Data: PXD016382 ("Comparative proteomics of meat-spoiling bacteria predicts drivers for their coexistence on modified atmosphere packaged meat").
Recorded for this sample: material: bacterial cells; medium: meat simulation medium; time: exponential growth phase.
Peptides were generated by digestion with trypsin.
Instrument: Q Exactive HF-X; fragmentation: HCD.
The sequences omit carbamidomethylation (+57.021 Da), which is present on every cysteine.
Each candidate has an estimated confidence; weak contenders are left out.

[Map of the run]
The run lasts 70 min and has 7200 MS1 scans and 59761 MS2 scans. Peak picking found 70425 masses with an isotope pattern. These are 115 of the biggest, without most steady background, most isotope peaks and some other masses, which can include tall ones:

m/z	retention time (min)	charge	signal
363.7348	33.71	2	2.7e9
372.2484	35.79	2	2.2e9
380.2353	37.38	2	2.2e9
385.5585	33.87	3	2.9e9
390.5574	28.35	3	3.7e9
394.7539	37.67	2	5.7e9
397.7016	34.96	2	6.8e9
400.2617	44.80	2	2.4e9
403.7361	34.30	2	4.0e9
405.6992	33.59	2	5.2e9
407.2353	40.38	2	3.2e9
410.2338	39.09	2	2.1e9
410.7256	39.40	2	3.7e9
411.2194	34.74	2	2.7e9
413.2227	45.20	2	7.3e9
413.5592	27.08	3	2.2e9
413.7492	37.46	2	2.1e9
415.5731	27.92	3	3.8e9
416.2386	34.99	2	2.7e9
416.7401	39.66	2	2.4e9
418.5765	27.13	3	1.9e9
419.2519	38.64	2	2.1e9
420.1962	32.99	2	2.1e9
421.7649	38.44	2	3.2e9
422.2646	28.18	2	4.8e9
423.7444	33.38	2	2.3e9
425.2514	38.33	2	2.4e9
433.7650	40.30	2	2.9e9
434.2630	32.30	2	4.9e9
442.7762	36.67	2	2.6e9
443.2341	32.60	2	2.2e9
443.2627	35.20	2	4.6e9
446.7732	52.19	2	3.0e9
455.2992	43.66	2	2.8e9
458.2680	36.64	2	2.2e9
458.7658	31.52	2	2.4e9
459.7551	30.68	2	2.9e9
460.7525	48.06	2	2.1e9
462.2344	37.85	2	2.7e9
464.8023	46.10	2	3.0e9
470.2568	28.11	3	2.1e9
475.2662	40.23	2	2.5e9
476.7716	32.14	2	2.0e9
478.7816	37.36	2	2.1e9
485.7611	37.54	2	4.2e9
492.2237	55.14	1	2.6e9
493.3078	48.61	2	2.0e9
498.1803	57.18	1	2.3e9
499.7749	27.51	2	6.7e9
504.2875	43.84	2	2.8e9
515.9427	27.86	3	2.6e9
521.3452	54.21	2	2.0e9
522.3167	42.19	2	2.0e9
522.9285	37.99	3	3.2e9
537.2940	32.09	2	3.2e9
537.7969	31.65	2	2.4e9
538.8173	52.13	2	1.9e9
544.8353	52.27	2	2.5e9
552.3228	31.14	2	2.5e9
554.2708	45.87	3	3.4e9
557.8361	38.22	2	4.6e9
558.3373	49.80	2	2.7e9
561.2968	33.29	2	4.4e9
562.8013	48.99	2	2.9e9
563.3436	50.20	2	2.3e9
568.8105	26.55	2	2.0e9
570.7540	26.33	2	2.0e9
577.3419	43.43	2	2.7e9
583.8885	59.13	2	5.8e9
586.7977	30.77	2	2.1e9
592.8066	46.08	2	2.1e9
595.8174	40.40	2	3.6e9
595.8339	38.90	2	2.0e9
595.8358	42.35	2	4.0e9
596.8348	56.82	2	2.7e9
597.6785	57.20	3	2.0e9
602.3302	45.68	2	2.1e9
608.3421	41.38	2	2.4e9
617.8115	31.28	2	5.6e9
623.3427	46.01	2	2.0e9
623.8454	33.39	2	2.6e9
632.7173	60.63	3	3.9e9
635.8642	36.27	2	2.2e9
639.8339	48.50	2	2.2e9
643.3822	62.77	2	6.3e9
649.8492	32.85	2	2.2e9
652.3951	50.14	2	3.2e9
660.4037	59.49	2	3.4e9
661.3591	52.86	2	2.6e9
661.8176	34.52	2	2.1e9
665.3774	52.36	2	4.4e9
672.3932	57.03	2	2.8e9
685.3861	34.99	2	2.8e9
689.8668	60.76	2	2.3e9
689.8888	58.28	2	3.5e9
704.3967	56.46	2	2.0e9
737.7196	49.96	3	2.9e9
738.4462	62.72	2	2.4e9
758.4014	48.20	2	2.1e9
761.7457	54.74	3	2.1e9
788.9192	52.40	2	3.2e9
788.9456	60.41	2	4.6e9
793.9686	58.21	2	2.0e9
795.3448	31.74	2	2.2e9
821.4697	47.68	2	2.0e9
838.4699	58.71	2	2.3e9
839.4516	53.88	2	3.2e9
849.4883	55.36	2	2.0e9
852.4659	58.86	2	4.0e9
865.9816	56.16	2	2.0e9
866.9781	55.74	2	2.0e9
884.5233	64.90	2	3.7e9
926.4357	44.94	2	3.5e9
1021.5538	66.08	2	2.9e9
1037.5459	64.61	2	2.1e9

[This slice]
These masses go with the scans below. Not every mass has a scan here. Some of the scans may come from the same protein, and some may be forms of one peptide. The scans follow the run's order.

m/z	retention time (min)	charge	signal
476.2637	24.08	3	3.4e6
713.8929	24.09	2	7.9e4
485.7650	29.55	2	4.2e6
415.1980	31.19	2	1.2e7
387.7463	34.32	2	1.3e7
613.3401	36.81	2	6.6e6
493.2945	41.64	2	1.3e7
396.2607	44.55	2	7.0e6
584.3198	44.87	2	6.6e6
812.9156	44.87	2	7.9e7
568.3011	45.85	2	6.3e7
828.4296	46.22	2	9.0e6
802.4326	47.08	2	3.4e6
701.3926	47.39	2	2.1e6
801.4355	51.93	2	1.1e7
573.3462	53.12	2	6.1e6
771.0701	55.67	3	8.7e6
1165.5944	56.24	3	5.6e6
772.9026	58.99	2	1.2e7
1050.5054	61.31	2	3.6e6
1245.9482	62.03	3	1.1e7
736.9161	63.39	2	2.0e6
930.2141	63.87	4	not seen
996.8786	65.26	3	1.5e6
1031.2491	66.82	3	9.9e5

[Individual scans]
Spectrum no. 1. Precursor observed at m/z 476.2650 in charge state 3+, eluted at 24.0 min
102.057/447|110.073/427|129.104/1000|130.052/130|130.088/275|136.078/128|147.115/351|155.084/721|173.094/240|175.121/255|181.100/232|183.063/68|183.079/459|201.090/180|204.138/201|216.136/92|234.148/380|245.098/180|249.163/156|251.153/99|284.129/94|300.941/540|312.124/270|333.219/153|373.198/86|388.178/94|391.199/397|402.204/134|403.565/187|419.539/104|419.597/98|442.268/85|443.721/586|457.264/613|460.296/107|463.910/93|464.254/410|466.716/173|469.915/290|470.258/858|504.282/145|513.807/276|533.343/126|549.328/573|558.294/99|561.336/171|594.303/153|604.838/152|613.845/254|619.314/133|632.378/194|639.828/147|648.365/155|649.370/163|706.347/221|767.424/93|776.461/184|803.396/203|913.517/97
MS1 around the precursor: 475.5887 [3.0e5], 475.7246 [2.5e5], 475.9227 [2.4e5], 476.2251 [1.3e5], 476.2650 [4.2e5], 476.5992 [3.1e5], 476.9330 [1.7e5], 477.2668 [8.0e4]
Assignments:
* 147.115 = y1+
* 234.148 = y2+
* 333.219 = y3+
* 533.343 = y5+
* 648.365 = y6+
* 776.461 = y7+
* 913.517 = y8+
* 457.264 = y8++
* 513.807 = y9++
* 549.328 = y10++
* 613.845 = y11++
* 649.370 = y12++
* 201.090 = b2+
* 129.104 = y1-H2O+
* 130.088 = y1-NH3+
* 216.136 = y2-H2O+
* 604.838 = y11-H2O++
* 183.079 = b2-H2O+
* 312.124 = b3-H2O+
* 102.057 = a1+
* 173.094 = a2+
* 470.258 = prec-H2O+++
* 251.153 = int IH
* 110.073 = H immonium
Best hit: EAEAIHKDTVVSK, 0.99

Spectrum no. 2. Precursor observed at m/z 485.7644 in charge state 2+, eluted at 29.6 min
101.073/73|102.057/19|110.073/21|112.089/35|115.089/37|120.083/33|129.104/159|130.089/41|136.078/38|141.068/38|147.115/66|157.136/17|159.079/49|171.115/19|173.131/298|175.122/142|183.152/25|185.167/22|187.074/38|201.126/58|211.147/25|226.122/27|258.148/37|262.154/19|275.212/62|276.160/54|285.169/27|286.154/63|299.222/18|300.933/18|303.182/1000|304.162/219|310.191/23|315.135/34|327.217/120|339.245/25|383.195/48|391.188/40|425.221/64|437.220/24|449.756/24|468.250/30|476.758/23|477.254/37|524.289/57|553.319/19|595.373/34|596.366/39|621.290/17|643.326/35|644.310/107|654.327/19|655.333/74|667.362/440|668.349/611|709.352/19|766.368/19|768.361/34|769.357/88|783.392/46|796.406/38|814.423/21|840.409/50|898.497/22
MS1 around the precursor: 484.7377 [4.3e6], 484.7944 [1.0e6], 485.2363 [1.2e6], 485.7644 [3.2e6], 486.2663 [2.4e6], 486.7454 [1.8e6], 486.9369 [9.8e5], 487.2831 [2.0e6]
Assignments:
* 175.122 = y1+
* 304.162 = y2+
* 258.148 = b2+
* 667.362 = b6+
* 796.406 = b7+
* 286.154 = y2-H2O+
* 476.758 = prec-H2O++
* 477.254 = prec-NH3++
* 102.057 = E immonium
* 110.073 = H immonium
* 112.089 = R-NH3 immonium
Best hit: KEKGHSER, 0.90

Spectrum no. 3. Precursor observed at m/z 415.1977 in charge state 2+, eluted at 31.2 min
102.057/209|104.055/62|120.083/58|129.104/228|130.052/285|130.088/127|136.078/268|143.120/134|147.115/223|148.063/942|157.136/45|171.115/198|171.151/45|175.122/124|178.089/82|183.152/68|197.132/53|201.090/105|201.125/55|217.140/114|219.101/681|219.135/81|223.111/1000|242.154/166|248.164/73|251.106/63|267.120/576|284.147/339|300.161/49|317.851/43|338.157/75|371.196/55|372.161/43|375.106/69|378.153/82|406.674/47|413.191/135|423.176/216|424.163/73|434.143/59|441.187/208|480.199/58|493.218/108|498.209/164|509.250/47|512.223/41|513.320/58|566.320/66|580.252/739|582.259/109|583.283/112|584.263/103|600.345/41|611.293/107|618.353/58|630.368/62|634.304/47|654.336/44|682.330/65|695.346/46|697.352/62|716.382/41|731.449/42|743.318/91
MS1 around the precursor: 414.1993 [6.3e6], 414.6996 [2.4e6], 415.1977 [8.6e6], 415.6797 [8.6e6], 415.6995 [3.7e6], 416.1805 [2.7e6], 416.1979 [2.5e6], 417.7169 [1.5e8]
Assignments: no ion series assigned
Best hit: unassigned

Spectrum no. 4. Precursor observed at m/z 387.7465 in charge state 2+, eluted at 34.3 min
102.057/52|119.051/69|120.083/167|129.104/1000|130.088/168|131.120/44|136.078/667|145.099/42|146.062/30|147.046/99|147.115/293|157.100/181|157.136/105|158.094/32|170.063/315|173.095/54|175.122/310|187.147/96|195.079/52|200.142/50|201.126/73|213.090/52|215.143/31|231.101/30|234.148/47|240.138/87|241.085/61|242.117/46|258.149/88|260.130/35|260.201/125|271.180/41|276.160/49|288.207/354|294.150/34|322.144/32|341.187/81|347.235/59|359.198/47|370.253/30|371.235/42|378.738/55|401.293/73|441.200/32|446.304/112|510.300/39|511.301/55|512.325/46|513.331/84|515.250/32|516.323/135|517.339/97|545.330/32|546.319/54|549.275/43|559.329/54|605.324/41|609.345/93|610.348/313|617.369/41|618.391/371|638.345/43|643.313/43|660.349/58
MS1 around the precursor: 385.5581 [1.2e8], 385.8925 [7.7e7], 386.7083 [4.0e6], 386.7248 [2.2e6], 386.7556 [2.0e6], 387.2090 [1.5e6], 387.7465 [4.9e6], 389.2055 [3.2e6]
Assignments:
* 147.115 = y1+
* 260.201 = y2+
* 446.304 = y4+
* 517.339 = y5+
* 618.391 = y6+
* 157.100 = b2+
* 258.149 = b3+
* 130.088 = y1-NH3+
* 215.143 = y4-NH3++
* 240.138 = b3-H2O+
* 129.104 = a2+
* 378.738 = prec-H2O++
* 145.099 = int TA-CO
* 173.095 = int TA
* 201.126 = int VT
* 242.117 = int TAS-H2O
* 260.130 = int TAS
* 359.198 = int VTAS
* 371.235 = int ASVL
Best hit: GVTASVLK, 0.95

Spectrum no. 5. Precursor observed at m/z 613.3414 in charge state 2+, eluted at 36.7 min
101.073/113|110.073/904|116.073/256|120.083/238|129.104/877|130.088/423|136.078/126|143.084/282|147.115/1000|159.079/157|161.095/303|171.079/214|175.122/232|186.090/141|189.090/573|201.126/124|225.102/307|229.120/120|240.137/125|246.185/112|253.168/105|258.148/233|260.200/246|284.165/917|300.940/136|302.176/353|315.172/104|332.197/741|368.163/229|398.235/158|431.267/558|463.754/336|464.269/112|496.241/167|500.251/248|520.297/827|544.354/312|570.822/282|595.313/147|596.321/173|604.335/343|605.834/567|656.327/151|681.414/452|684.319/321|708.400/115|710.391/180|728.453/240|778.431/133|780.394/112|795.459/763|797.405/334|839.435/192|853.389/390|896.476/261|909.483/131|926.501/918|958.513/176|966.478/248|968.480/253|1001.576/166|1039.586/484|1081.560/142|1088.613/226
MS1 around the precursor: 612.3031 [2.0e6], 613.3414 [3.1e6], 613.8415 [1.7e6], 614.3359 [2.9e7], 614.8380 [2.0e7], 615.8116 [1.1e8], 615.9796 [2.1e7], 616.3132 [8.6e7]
Assignments:
* 147.115 = y1+
* 260.200 = y2+
* 1001.576 = y9+
* 1088.613 = y10+
* 225.102 = b2+
* 853.389 = b8+
* 966.478 = b9+
* 129.104 = y1-H2O+
* 130.088 = y1-NH3+
* 464.269 = y8-NH3++
* 604.335 = prec-H2O++
* 110.073 = H immonium
Best hit: HSGNNTLEIIK, 0.99
Likely also present: STLMNHIVGQK (2+), giving b2+ 189.090, b3+ 302.176, y3+ 332.197, y4+ 431.267, y5+ 544.354, y6+ 681.414, b6+ 684.319, y7+ 795.459, b7+ 797.405, b8+ 896.476, y8+ 926.501, y9+ 1039.586, b10+ 1081.560

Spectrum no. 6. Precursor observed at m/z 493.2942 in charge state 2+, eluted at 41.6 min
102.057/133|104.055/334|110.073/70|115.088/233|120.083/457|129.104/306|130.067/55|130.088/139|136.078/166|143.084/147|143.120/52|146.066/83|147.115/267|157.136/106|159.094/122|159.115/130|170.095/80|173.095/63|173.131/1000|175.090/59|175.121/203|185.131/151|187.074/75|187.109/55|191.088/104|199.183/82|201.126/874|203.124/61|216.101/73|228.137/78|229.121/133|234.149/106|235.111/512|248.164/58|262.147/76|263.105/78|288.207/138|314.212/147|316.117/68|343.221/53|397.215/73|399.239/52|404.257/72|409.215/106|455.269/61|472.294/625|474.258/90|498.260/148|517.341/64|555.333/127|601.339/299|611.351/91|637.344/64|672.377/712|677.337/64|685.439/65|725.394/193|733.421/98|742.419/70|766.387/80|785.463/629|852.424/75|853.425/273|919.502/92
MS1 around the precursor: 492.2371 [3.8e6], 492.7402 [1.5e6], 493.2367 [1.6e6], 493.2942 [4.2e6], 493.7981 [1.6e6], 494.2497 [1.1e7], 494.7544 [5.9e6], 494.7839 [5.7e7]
Assignments:
* 175.121 = y1+
* 472.294 = y4+
* 601.339 = y5+
* 672.377 = y6+
* 785.463 = y7+
* 201.126 = b2+
* 314.212 = b3+
* 611.351 = b6+
* 455.269 = y4-NH3+
* 228.137 = y4-NH3++
* 173.131 = a2+
* 157.136 = int LA-CO
* 185.131 = int LA
* 102.057 = E immonium
Best hit: SLLAEPTVR, 0.99

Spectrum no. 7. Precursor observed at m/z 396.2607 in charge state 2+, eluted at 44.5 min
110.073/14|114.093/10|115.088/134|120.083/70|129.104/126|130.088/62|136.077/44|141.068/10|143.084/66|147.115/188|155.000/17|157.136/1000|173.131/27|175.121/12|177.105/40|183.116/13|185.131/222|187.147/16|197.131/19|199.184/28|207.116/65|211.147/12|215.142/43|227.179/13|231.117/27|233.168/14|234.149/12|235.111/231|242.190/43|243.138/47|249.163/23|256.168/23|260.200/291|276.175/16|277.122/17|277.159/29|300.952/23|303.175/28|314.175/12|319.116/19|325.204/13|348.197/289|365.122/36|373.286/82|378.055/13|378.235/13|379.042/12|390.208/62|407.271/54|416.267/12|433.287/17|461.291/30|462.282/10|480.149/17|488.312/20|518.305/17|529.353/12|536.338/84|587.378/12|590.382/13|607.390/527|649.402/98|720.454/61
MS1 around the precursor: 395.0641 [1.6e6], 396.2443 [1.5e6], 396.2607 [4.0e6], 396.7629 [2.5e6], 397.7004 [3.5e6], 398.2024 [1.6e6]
Assignments:
* 147.115 = y1+
* 260.200 = y2+
* 373.286 = y3+
* 607.390 = y5+
* 185.131 = b2+
* 256.168 = b3+
* 129.104 = y1-H2O+
* 130.088 = y1-NH3+
* 242.190 = y2-H2O+
* 157.136 = a2+
* 199.184 = int IL-CO
* 207.116 = int AY-CO
* 227.179 = int IL
* 235.111 = int AY
* 249.163 = int YI-CO
* 277.159 = int YI
* 348.197 = int IAY
* 136.077 = Y immonium
Best hit: AIAYILK, 0.85 or none of these, 0.15

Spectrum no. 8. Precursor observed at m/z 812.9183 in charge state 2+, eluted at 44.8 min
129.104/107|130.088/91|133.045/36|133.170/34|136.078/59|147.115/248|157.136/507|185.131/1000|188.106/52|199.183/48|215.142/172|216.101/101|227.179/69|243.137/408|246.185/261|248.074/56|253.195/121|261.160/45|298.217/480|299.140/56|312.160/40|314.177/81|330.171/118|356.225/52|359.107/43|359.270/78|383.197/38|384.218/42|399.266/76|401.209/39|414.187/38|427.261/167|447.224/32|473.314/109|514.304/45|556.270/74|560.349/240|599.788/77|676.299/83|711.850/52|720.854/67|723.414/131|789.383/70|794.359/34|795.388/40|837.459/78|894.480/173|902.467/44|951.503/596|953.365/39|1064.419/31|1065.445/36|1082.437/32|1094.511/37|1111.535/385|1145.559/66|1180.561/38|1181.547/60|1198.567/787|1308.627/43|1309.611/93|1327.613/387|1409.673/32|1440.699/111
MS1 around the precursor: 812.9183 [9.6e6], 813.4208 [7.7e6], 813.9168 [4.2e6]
Assignments:
* 147.115 = y1+
* 246.185 = y2+
* 359.270 = y3+
* 473.314 = y4+
* 560.349 = y5+
* 723.414 = y6+
* 837.459 = y7+
* 894.480 = y8+
* 951.503 = y9+
* 1111.535 = y10+
* 556.270 = y10++
* 1198.567 = y11+
* 599.788 = y11++
* 1327.613 = y12+
* 1440.699 = y13+
* 720.854 = y13++
* 185.131 = b2+
* 298.217 = b3+
* 427.261 = b4+
* 129.104 = y1-H2O+
* 130.088 = y1-NH3+
* 1094.511 = y10-NH3+
* 1180.561 = y11-H2O+
* 1181.547 = y11-NH3+
* 1309.611 = y12-H2O+
* 711.850 = y13-H2O++
* 157.136 = a2+
* 399.266 = a4+
* 199.183 = int LL-CO
* 215.142 = int LE-CO
* 227.179 = int LL
* 243.137 = int LE
* 248.074 = int SC
* 312.160 = int LES-H2O
* 330.171 = int LES
* 356.225 = int LLE
* 133.045 = C(cam) immonium
* 136.078 = Y immonium
Best hit: ALLESCGGNYSNIVK, 0.99
Likely also present: NTTYDQLLNDADNK (2+), giving b2+ 216.101, y2+ 261.160, y4+ 447.224, y6+ 676.299, y7+ 789.383, y8+ 902.467, y10+ 1145.559, y11+ 1308.627, y12+ 1409.673

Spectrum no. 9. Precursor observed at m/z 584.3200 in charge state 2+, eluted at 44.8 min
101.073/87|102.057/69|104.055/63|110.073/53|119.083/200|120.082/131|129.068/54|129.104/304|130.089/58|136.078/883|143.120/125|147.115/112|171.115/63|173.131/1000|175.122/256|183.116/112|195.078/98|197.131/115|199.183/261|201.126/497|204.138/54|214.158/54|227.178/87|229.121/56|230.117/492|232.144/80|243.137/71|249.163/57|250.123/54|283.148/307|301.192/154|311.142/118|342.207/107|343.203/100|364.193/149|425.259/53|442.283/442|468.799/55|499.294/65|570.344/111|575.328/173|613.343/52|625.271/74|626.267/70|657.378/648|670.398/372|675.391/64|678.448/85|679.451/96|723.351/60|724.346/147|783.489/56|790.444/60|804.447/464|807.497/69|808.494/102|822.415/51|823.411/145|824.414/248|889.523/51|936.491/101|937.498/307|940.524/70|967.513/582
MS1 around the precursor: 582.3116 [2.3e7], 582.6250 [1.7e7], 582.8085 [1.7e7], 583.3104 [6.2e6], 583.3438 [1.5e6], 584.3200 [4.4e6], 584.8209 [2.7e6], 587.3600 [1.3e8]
Assignments:
* 175.122 = y1+
* 232.144 = y2+
* 442.283 = y4+
* 570.344 = y5+
* 657.378 = y6+
* 804.447 = y7+
* 967.513 = y8+
* 201.126 = b2+
* 364.193 = b3+
* 823.411 = b7+
* 936.491 = b8+
* 425.259 = y4-NH3+
* 183.116 = b2-H2O+
* 173.131 = a2+
* 143.120 = int IG-CO
* 171.115 = int IG
* 283.148 = int YF-CO
* 311.142 = int YF
* 101.073 = Q immonium
* 120.082 = F immonium
* 136.078 = Y immonium
Best hit: SIYFSQPIGR, 0.99

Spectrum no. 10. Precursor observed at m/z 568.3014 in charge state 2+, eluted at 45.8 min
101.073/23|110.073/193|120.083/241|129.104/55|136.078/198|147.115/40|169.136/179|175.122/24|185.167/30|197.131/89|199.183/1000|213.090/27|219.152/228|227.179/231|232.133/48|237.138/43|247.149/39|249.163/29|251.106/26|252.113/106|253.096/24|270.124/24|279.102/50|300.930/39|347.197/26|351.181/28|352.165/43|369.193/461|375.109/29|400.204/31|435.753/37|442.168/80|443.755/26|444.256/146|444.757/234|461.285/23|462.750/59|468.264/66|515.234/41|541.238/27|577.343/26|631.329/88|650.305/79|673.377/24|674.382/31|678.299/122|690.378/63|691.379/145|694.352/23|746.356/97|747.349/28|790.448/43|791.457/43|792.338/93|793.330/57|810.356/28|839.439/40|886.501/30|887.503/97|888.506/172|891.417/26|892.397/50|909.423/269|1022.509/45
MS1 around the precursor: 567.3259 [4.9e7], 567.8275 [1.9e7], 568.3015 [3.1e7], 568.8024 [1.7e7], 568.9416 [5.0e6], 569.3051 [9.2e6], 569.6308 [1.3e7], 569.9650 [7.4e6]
Assignments:
* 232.133 = y2+
* 369.193 = y3+
* 468.264 = y4+
* 631.329 = y5+
* 746.356 = y6+
* 909.423 = y7+
* 1022.509 = y8+
* 227.179 = b2+
* 351.181 = y3-H2O+
* 352.165 = y3-NH3+
* 891.417 = y7-H2O+
* 892.397 = y7-NH3+
* 199.183 = a2+
* 237.138 = int VH
* 251.106 = int YD-CO
* 252.113 = int HN
* 279.102 = int YD
* 400.204 = int YVH
* 442.168 = int YDY
* 515.234 = int DYVH
* 541.238 = int YDYV
* 110.073 = H immonium
* 136.078 = Y immonium
Best hit: IIYDYVHNV, 0.99

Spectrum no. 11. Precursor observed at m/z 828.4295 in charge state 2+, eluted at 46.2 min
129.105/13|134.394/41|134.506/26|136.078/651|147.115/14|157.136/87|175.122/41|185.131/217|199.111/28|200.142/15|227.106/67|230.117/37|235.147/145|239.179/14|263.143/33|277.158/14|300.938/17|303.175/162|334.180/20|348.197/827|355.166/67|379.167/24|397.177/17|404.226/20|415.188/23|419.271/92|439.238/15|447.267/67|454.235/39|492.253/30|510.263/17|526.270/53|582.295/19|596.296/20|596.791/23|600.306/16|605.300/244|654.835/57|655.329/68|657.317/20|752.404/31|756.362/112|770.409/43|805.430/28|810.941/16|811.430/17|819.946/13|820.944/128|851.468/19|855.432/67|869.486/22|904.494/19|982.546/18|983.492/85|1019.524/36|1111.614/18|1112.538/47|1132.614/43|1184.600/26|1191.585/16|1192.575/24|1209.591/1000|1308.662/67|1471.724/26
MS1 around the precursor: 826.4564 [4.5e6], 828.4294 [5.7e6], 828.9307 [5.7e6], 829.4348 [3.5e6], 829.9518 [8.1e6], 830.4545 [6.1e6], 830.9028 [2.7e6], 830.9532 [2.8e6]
Assignments:
* 175.122 = y1+
* 439.238 = y3+
* 526.270 = y4+
* 756.362 = y6+
* 855.432 = y7+
* 983.492 = y8+
* 492.253 = y8++
* 1112.538 = y9+
* 1209.591 = y10+
* 605.300 = y10++
* 1308.662 = y11+
* 654.835 = y11++
* 1471.724 = y12+
* 185.131 = b2+
* 348.197 = b3+
* 447.267 = b4+
* 1191.585 = y10-H2O+
* 1192.575 = y10-NH3+
* 596.296 = y10-H2O++
* 596.791 = y10-NH3++
* 157.136 = a2+
* 419.271 = a4+
* 199.111 = int PE-CO
* 227.106 = int PE
* 235.147 = int YV-CO
* 263.143 = int YV
* 277.158 = int LY
* 355.166 = int PEQ
* 454.235 = int VPEQ
* 136.078 = Y immonium
Best hit: ALYVPEQVTESTYR, 0.99

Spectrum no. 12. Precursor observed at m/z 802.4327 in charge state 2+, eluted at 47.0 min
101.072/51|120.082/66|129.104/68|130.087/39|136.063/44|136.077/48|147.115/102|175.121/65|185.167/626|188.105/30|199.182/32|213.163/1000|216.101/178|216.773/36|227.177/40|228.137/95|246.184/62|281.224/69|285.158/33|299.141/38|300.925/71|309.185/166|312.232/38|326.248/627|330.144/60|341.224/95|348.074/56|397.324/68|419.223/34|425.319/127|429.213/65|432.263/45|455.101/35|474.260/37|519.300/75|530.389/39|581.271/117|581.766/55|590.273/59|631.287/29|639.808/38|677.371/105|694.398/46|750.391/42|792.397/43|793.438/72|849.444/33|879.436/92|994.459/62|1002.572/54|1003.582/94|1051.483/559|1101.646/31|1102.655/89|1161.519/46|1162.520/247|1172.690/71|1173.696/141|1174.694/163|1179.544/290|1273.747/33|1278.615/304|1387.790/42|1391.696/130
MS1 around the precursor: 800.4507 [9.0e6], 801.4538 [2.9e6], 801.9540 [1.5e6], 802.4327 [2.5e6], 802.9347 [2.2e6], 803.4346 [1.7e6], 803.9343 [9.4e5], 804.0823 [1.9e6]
Assignments:
* 147.115 = y1+
* 246.184 = y2+
* 432.263 = y3+
* 519.300 = y4+
* 677.371 = y6+
* 792.397 = y7+
* 879.436 = y8+
* 994.459 = y9+
* 1051.483 = y10+
* 1179.544 = y11+
* 590.273 = y11++
* 1278.615 = y12+
* 639.808 = y12++
* 1391.696 = y13+
* 213.163 = b2+
* 326.248 = b3+
* 425.319 = b4+
* 129.104 = y1-H2O+
* 130.087 = y1-NH3+
* 1161.519 = y11-H2O+
* 1162.520 = y11-NH3+
* 581.271 = y11-H2O++
* 581.766 = y11-NH3++
* 185.167 = a2+
* 397.324 = a4+
* 199.182 = int II-CO
* 227.177 = int II
* 228.137 = int VQ
* 285.158 = int VQG
* 341.224 = int IVQ
* 101.072 = Q immonium
Best hit: VIIVQGDSDSASWVK, 0.99

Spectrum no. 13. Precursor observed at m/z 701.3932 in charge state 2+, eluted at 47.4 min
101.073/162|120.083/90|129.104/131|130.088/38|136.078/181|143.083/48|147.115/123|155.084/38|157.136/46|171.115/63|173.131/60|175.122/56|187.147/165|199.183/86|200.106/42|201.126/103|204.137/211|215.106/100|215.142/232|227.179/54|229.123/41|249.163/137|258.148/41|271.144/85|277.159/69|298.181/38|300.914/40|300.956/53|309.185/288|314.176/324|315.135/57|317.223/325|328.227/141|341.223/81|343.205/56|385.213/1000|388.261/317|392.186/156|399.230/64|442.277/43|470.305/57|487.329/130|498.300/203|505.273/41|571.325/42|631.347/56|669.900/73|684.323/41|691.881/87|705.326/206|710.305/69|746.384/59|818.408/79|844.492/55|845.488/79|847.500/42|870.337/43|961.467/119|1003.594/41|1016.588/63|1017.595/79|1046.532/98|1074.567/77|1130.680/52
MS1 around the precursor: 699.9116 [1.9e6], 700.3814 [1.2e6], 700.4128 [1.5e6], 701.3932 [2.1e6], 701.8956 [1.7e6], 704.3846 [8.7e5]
Assignments:
* 147.115 = y1+
* 204.137 = y2+
* 631.347 = y7+
* 746.384 = y8+
* 961.467 = y10+
* 1074.567 = y11+
* 215.142 = b2+
* 328.227 = b3+
* 129.104 = y1-H2O+
* 130.088 = y1-NH3+
* 187.147 = a2+
* 101.073 = Q immonium
Best hit: TLLLSQN[Deamidated]GLAGEGK, 0.85 or none of these, 0.15

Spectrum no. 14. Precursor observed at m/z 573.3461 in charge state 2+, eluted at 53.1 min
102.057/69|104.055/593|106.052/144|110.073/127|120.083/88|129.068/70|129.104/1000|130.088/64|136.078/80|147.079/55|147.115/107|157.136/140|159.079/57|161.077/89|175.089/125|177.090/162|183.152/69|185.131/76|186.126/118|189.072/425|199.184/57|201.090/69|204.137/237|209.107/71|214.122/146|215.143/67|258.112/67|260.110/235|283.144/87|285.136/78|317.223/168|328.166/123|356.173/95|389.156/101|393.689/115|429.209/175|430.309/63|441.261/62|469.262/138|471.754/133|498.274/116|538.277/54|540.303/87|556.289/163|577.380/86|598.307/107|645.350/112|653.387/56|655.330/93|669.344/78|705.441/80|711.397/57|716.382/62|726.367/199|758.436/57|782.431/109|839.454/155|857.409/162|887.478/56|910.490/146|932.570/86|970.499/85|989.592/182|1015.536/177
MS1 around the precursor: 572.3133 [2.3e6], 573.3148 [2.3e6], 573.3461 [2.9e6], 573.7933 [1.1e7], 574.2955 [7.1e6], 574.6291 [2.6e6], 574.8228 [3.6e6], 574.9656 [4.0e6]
Assignments:
* 147.115 = y1+
* 204.137 = y2+
* 317.223 = y3+
* 430.309 = y4+
* 577.380 = y5+
* 705.441 = y7+
* 441.261 = b4+
* 129.104 = y1-H2O+
* 130.088 = y1-NH3+
* 186.126 = y2-H2O+
* 104.055 = M immonium
* 120.083 = F immonium
Best hit: MPVIAGFLIGK, 0.90

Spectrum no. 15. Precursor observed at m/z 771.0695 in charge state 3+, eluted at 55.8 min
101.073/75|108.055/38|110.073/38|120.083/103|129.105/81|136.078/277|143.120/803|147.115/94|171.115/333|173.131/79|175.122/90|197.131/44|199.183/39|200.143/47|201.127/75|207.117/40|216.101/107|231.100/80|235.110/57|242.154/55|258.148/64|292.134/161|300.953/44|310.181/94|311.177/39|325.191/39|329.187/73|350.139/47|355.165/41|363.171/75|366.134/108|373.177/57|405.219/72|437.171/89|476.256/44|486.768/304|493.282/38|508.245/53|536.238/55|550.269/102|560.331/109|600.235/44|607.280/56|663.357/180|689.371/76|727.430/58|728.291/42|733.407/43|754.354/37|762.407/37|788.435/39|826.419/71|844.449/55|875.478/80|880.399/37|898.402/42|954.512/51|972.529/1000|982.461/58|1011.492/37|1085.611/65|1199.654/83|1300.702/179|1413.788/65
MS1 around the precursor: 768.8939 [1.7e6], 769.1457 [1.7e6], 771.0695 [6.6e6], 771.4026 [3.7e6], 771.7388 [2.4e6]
Assignments:
* 147.115 = y1+
* 310.181 = y2+
* 560.331 = y4+
* 689.371 = y5+
* 788.435 = y6+
* 875.478 = y7+
* 972.529 = y8+
* 486.768 = y8++
* 1085.611 = y9+
* 1199.654 = y10+
* 1300.702 = y11+
* 1413.788 = y12+
* 171.115 = b2+
* 258.148 = b3+
* 373.177 = b4+
* 536.238 = b5+
* 607.280 = b6+
* 898.402 = b8+
* 1011.492 = b9+
* 129.105 = y1-H2O+
* 954.512 = y8-H2O+
* 844.449 = y14-NH3++
* 355.165 = b4-H2O+
* 880.399 = b8-H2O+
* 143.120 = a2+
* 508.245 = a5+
* 173.131 = int LS-CO
* 201.127 = int LS
* 207.117 = int YA-CO
* 216.101 = int TN
* 235.110 = int YA
* 242.154 = int QI
* 292.134 = int YQ
* 311.177 = int ITN-H2O
* 325.191 = int NIP
* 329.187 = int ITN
* 350.139 = int DYA
* 363.171 = int AYQ
* 366.134 = int SDY
* 405.219 = int YQI
* 437.171 = int SDYA
* 476.256 = int AYQI
* 550.269 = int PSVEH
* 663.357 = int PSVEHI
* 101.073 = Q immonium
* 110.073 = H immonium
* 136.078 = Y immonium
Best hit: GLSDYAYQITNIPSVEHIYK, 0.99

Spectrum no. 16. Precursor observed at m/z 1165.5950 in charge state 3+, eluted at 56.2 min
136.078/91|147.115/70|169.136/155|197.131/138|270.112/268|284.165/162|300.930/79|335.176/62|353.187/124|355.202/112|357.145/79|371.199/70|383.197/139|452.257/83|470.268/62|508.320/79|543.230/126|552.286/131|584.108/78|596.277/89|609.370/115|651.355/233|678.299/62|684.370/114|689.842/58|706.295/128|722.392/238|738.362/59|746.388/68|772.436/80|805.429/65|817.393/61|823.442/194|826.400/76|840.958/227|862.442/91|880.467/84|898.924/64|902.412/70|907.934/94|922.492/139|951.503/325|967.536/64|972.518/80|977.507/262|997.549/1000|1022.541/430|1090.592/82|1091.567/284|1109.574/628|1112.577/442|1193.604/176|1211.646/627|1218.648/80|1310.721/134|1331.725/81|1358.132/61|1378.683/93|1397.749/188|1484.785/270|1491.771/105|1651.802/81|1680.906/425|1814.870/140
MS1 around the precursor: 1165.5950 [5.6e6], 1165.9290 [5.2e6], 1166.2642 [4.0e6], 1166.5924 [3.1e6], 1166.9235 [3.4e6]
Assignments:
* 147.115 = y1+
* 508.320 = y4+
* 609.370 = y5+
* 772.436 = y6+
* 997.549 = y8+
* 1112.577 = y9+
* 1211.646 = y10+
* 1310.721 = y11+
* 1397.749 = y12+
* 1484.785 = y13+
* 1680.906 = y15+
* 840.958 = y15++
* 922.492 = y16++
* 1193.604 = y21++
* 552.286 = b5+
* 651.355 = b6+
* 722.392 = b7+
* 823.442 = b8+
* 880.467 = b9+
* 951.503 = b10+
* 1022.541 = b11+
* 1109.574 = b12+
* 1378.683 = b15+
* 689.842 = b15++
* 1491.771 = b16+
* 746.388 = b16++
* 1651.802 = b17+
* 826.400 = b17++
* 1814.870 = b18+
* 907.934 = b18++
* 805.429 = b8-H2O+
* 1091.567 = b12-H2O+
* 817.393 = b17-H2O++
* 898.924 = b18-H2O++
* 169.136 = int PV-CO
* 197.131 = int PV
* 270.112 = int PGD
* 284.165 = int PVS
* 357.145 = int SPGD
* 371.199 = int PVSS
* 383.197 = int PGDI
* 470.268 = int PVSSV
* 543.230 = int PGDIC
* 706.295 = int PGDICY
* 738.362 = int PQYTTF
* 136.078 = Y immonium
Best hit: TALHEVATGAASPGDICYPVSSVVDPQYTTFIK, 0.99

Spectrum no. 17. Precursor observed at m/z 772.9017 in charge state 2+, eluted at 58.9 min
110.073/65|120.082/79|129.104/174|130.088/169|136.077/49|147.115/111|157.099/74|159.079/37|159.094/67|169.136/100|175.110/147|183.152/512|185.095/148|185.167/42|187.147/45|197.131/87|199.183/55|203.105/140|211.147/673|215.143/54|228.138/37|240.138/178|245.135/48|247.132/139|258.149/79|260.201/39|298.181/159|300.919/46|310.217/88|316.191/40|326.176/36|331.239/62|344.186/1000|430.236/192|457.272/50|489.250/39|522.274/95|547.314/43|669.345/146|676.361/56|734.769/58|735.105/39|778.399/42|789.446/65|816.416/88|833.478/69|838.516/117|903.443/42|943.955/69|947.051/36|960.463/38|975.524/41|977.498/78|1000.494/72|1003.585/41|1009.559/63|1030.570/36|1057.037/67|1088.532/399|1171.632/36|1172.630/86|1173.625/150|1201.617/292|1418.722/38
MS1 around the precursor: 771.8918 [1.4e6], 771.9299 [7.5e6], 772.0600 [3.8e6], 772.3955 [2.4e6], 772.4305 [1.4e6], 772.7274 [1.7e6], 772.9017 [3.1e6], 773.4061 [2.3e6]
Assignments:
* 247.132 = y2+
* 344.186 = y3+
* 457.272 = y4+
* 157.099 = b2+
* 522.274 = b5+
* 669.345 = b6+
* 816.416 = b7+
* 903.443 = b8+
* 960.463 = b9+
* 1088.532 = b10+
* 1201.617 = b11+
* 326.176 = y3-H2O+
* 129.104 = a2+
* 1173.625 = a11+
* 110.073 = H immonium
* 120.082 = F immonium
Best hit: VGDLHFFSGQIPLD, 0.99

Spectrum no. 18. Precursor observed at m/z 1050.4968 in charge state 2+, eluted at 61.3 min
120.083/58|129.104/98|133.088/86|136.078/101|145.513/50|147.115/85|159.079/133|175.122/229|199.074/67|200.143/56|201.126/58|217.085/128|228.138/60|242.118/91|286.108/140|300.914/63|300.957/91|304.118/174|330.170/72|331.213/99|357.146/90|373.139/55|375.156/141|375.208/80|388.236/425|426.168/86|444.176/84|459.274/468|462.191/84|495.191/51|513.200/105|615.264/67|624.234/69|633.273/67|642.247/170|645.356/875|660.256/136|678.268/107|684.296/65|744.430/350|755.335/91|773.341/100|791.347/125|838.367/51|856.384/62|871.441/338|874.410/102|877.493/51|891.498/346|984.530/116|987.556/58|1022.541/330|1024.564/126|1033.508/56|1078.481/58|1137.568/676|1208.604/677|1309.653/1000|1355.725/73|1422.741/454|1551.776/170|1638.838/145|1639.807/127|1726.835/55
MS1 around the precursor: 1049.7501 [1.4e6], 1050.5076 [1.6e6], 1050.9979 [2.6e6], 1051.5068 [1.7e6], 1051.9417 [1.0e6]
Assignments:
* 175.122 = y1+
* 331.213 = y3+
* 388.236 = y4+
* 459.274 = y5+
* 645.356 = y6+
* 744.430 = y7+
* 891.498 = y8+
* 1022.541 = y9+
* 1137.568 = y10+
* 1208.604 = y11+
* 1309.653 = y12+
* 1422.741 = y13+
* 1551.776 = y14+
* 159.079 = b2+
* 375.156 = b4+
* 462.191 = b5+
* 678.268 = b7+
* 791.347 = b8+
* 242.118 = b3-H2O+
* 357.146 = b4-H2O+
* 444.176 = b5-H2O+
* 660.256 = b7-H2O+
* 773.341 = b8-H2O+
* 199.074 = int TD-H2O
* 217.085 = int TD
* 286.108 = int STD-H2O
* 304.118 = int STD
* 330.170 = int SEL
* 120.083 = F immonium
Best hit: ASTDSSELTADMFVWAGGVR, 0.90

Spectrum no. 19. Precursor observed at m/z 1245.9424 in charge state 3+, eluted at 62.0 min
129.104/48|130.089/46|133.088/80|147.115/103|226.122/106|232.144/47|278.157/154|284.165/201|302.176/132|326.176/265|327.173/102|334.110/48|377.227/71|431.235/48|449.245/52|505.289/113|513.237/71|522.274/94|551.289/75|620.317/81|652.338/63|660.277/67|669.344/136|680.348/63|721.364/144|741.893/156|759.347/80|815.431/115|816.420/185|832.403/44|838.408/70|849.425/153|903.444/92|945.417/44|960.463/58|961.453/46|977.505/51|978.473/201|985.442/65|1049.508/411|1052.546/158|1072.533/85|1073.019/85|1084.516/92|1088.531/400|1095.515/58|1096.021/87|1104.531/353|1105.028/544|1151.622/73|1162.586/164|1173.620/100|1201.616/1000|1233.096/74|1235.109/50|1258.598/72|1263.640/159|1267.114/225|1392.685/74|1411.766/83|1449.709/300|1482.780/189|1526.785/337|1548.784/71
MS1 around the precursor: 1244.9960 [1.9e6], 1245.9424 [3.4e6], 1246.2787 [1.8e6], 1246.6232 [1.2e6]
Assignments:
* 147.115 = y1+
* 278.157 = y2+
* 377.227 = y3+
* 505.289 = y4+
* 620.317 = y5+
* 721.364 = y6+
* 849.425 = y7+
* 978.473 = y8+
* 1049.508 = y9+
* 1162.586 = y10+
* 1263.640 = y11+
* 1392.685 = y12+
* 1449.709 = y13+
* 1548.784 = y14+
* 1104.531 = y20++
* 1267.114 = y23++
* 522.274 = b5+
* 669.344 = b6+
* 816.420 = b7+
* 903.444 = b8+
* 960.463 = b9+
* 1088.531 = b10+
* 1201.616 = b11+
* 1411.766 = b13+
* 1526.785 = b14+
* 130.089 = y1-NH3+
* 832.403 = y7-NH3+
* 961.453 = y8-NH3+
* 1072.533 = y20-CH4SO++
* 1095.515 = y20-H2O++
* 1096.021 = y20-NH3++
* 1235.109 = y23-CH4SO++
* 1258.598 = y23-NH3++
* 1084.516 = b20-H2O++
* 129.104 = a2+
* 1173.620 = a11+
* 226.122 = int PQ
* 326.176 = int PLD
* 327.173 = int PQT
* 334.110 = int GEM[Oxidation]
* 513.237 = int PQTGE
* 551.289 = int PLDPQ
* 652.338 = int PLDPQT
* 660.277 = int PQTGEM[Oxidation]
* 1105.028 = y20++ isotope
Best hit: VGDLHFFSGQIPLDPQTGEM[Oxidation]VGETIAEQTDQVMK as its M+2 isotope, 0.95

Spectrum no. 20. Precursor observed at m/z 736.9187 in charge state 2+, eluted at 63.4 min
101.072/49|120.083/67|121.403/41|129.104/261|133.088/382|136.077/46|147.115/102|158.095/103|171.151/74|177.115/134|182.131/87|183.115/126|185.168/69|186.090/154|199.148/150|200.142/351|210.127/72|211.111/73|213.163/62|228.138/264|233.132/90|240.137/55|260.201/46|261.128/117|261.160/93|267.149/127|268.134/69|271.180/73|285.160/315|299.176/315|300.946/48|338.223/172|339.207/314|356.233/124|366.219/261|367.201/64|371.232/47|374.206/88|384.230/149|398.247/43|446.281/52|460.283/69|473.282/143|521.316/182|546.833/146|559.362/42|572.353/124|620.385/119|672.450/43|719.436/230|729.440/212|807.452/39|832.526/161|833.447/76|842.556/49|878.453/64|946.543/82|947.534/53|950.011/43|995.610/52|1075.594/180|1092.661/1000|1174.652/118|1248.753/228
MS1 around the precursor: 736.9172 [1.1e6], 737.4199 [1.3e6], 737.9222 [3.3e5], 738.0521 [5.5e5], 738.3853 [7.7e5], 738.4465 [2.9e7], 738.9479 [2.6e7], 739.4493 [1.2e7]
Assignments:
* 147.115 = y1+
* 260.201 = y2+
* 460.283 = y4+
* 946.543 = y8+
* 1075.594 = y9+
* 1174.652 = y10+
* 186.090 = b2+
* 299.176 = b3+
* 398.247 = b4+
* 129.104 = y1-H2O+
* 371.232 = y3-H2O+
* 158.095 = a2+
* 271.180 = a3+
Best hit: NALVEIEMIAEIK, 0.90

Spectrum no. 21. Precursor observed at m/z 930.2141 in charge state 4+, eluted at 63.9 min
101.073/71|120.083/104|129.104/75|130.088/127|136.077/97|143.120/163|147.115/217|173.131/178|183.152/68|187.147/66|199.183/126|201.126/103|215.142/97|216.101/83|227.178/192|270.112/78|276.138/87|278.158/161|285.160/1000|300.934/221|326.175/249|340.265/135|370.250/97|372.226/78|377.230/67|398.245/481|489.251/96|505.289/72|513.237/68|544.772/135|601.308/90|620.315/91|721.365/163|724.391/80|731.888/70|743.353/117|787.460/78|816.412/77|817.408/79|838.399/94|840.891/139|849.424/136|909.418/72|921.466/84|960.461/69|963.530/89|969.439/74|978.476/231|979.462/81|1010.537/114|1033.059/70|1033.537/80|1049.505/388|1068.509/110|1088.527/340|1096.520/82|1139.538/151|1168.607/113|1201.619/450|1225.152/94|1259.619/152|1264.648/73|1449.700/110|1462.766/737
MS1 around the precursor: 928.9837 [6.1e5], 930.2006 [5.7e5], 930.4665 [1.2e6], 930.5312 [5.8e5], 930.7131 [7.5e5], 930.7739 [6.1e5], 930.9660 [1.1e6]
Against scan 17, this peptide measures about 2173.04 Da heavier. Recurring here: scan 17's b7+, b9+, b10+ and b11+.
Assignments:
* 147.115 = y1+
* 278.158 = y2+
* 377.230 = y3+
* 505.289 = y4+
* 620.315 = y5+
* 721.365 = y6+
* 849.424 = y7+
* 978.476 = y8+
* 1049.505 = y9+
* 1449.700 = y13+
* 1096.520 = y20++
* 816.412 = b7+
* 960.461 = b9+
* 1088.527 = b10+
* 544.772 = b10++
* 1201.619 = b11+
* 601.308 = b11++
* 130.088 = y1-NH3+
* 326.175 = b6-H2O++
* 129.104 = a2+
* 513.237 = int PQTGE
* 101.073 = Q immonium
* 120.083 = F immonium
* 817.408 = b7+ isotope
Best hit: VGDLHFFSGQIPLDPQTGEMVGETIAEQTDQVMK, 0.90

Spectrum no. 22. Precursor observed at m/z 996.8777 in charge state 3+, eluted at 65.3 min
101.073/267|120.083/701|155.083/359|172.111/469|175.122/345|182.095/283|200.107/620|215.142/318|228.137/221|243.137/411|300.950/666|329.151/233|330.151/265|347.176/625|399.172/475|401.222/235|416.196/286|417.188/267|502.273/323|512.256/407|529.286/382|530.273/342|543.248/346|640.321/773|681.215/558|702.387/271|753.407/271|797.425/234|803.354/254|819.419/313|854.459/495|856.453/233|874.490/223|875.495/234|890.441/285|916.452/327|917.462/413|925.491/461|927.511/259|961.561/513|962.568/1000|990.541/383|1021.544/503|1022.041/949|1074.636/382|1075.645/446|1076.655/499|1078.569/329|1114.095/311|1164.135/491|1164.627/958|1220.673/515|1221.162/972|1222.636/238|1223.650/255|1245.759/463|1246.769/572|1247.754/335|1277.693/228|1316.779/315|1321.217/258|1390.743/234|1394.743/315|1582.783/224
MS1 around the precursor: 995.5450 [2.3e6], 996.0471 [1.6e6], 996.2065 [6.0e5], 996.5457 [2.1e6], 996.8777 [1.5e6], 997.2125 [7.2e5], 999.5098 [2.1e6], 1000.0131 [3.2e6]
Assignments:
* 640.321 = y5+
* 753.407 = y6+
* 854.459 = y7+
* 925.491 = y8+
* 1223.650 = y11+
* 1582.783 = y14+
* 1022.041 = y18++
* 1078.569 = y19++
* 1114.095 = y20++
* 1164.627 = y21++
* 1221.162 = y22++
* 1277.693 = y23++
* 1321.217 = y24++
* 1394.743 = y25++
* 200.107 = b2+
* 347.176 = b3+
* 1021.544 = y9-NH3+
* 182.095 = b2-H2O+
* 330.151 = b3-NH3+
* 416.196 = b4-H2O+
* 417.188 = b4-NH3+
* 529.286 = b5-H2O+
* 530.273 = b5-NH3+
* 101.073 = a1+
* 172.111 = a2+
* 990.541 = prec-H2O+++
* 120.083 = F immonium
Best hit: QAFSIITALPIHIEN[Deamidated]DANLATIGYCLK as its M+1 isotope, 0.80 or QAFSIITALPIHIENDAN[Deamidated]LATIGYCLK as its M+1 isotope, 0.10

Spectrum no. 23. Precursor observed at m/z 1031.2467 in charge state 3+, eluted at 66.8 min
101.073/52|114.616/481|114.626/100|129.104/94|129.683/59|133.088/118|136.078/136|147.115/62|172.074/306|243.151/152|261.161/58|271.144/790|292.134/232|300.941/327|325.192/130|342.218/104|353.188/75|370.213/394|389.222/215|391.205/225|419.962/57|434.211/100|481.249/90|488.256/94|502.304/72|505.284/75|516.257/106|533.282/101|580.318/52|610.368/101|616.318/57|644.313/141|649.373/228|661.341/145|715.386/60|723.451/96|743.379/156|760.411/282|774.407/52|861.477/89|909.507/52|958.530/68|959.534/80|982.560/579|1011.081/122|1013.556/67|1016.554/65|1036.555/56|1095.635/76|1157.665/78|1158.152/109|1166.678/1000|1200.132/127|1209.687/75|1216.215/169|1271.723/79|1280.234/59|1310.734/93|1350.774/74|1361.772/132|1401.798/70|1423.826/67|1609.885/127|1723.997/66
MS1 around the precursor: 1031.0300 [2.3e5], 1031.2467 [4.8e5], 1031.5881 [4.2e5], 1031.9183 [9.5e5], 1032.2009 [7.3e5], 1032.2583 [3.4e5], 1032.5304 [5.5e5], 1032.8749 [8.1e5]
Assignments:
* 147.115 = y1+
* 261.161 = y3+
* 389.222 = y5+
* 502.304 = y6+
* 649.373 = y7+
* 325.192 = y7++
* 982.560 = y10+
* 1095.635 = y11+
* 1209.687 = y12+
* 1310.734 = y13+
* 1423.826 = y14+
* 1609.885 = y16+
* 1011.081 = y20++
* 1166.678 = y23++
* 1216.215 = y24++
* 1280.234 = y25++
* 1361.772 = y26++
* 172.074 = b2+
* 271.144 = b3+
* 370.213 = b4+
* 533.282 = b5+
* 661.341 = b6+
* 760.411 = b7+
* 958.530 = b9+
* 129.104 = y1-H2O+
* 1157.665 = y23-H2O++
* 1158.152 = y23-NH3++
* 1271.723 = y25-NH3++
* 353.188 = b4-NH3+
* 516.257 = b5-NH3+
* 644.313 = b6-NH3+
* 743.379 = b7-NH3+
* 243.151 = a3+
* 342.218 = a4+
* 505.284 = a5+
* 292.134 = int YQ
* 391.205 = int VYQ
* 488.256 = int YQVP
* 610.368 = int PTIGLQ
* 101.073 = Q immonium
* 136.078 = Y immonium
* 959.534 = b9+ isotope
Best hit: GNVVYQVPTIGLQLGELTNIPHVFIGAGGK, 0.90

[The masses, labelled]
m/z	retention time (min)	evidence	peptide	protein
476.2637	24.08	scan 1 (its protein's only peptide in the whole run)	EAEAIHKDTVVSK	Predicted membrane protein (A0A1D2LZA2) (rests on one peptide)
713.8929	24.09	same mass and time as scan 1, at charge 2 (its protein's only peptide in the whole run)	EAEAIHKDTVVSK	Predicted membrane protein (A0A1D2LZA2) (rests on one peptide)
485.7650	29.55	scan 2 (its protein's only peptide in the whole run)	KEKGHSER	DUF916 and DUF3324 domain-containing protein (A0AAW9JVD3) (rests on one peptide)
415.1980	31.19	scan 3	unassigned	-
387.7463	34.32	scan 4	GVTASVLK	NAD(P)/FAD-dependent oxidoreductase (A0A1D2KPG2)
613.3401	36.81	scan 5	HSGNNTLEIIK	Uncharacterized protein (A0A1D2LG39)
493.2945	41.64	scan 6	SLLAEPTVR	Uncharacterized protein (A0A1D2LG39)
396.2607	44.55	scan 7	AIAYILK	glsA
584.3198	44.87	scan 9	SIYFSQPIGR	Uncharacterized protein (A0A1D2LG39)
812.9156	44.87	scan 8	ALLESCGGNYSNIVK	RidA family protein (A0A1D2LZJ1)
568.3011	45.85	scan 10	IIYDYVHNV	Uncharacterized protein (A0A1D2LGU7)
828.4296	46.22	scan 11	ALYVPEQVTESTYR	Uncharacterized protein (A0A1D2LG39)
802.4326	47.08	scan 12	VIIVQGDSDSASWVK	Uncharacterized protein (A0A1D2LG39)
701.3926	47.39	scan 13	TLLLSQN[Deamidated]GLAGEGK	ROK family transcriptional regulator (A0A1D2LVJ1)
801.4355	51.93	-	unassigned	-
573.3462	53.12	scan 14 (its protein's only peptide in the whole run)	MPVIAGFLIGK	histidine kinase (A0AB35G0X2) (rests on one peptide)
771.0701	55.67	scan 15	GLSDYAYQITNIPSVEHIYK	NAD(P)/FAD-dependent oxidoreductase (A0A1D2KPG2)
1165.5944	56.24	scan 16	TALHEVATGAASPGDICYPVSSVVDPQYTTFIK	NAD(P)/FAD-dependent oxidoreductase (A0A1D2KPG2)
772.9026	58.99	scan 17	VGDLHFFSGQIPLD	RidA family protein (A0A1D2LZJ1)
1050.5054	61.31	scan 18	ASTDSSELTADMFVWAGGVR	NAD(P)/FAD-dependent oxidoreductase (A0A1D2KPG2)
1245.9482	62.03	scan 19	VGDLHFFSGQIPLDPQTGEM[Oxidation]VGETIAEQTDQVMK as its M+2 isotope	RidA family protein (A0A1D2LZJ1)
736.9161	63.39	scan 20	NALVEIEMIAEIK	RidA family protein (A0A1D2LZJ1)
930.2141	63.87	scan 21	VGDLHFFSGQIPLDPQTGEMVGETIAEQTDQVMK	RidA family protein (A0A1D2LZJ1)
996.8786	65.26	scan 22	QAFSIITALPIHIEN[Deamidated]DANLATIGYCLK as its M+1 isotope (uncertain)	ROK family transcriptional regulator (A0A1D2LVJ1)
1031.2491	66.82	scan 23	GNVVYQVPTIGLQLGELTNIPHVFIGAGGK	Uncharacterized protein (A0A1D2LG39)

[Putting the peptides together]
- Scans 4, 15, 16 and 18: 4 peptides of NAD(P)/FAD-dependent oxidoreductase (CNY62_03435, A0A1D2KPG2). These scans cover residues 44-76, 117-136, 239-258 and 364-371 of its 404 residues.
- Scans 5, 6, 9, 11, 12 and 23: 6 peptides of Uncharacterized protein (CNY62_07310, A0A1D2LG39). These scans cover residues 28-37, 110-124, 204-226, 253-263 and 280-309 of its 341 residues.
- Scans 8, 17, 19, 20 and 21: 4 peptides of RidA family protein (CNY62_01245, A0A1D2LZJ1). These scans cover residues 22-55, 59-73 and 113-125 of its 126 residues.
- Scans 13 and 22: 2 peptides of ROK family transcriptional regulator (CNY62_12070, A0A1D2LVJ1). These scans cover residues 167-193 and 222-235 of its 328 residues.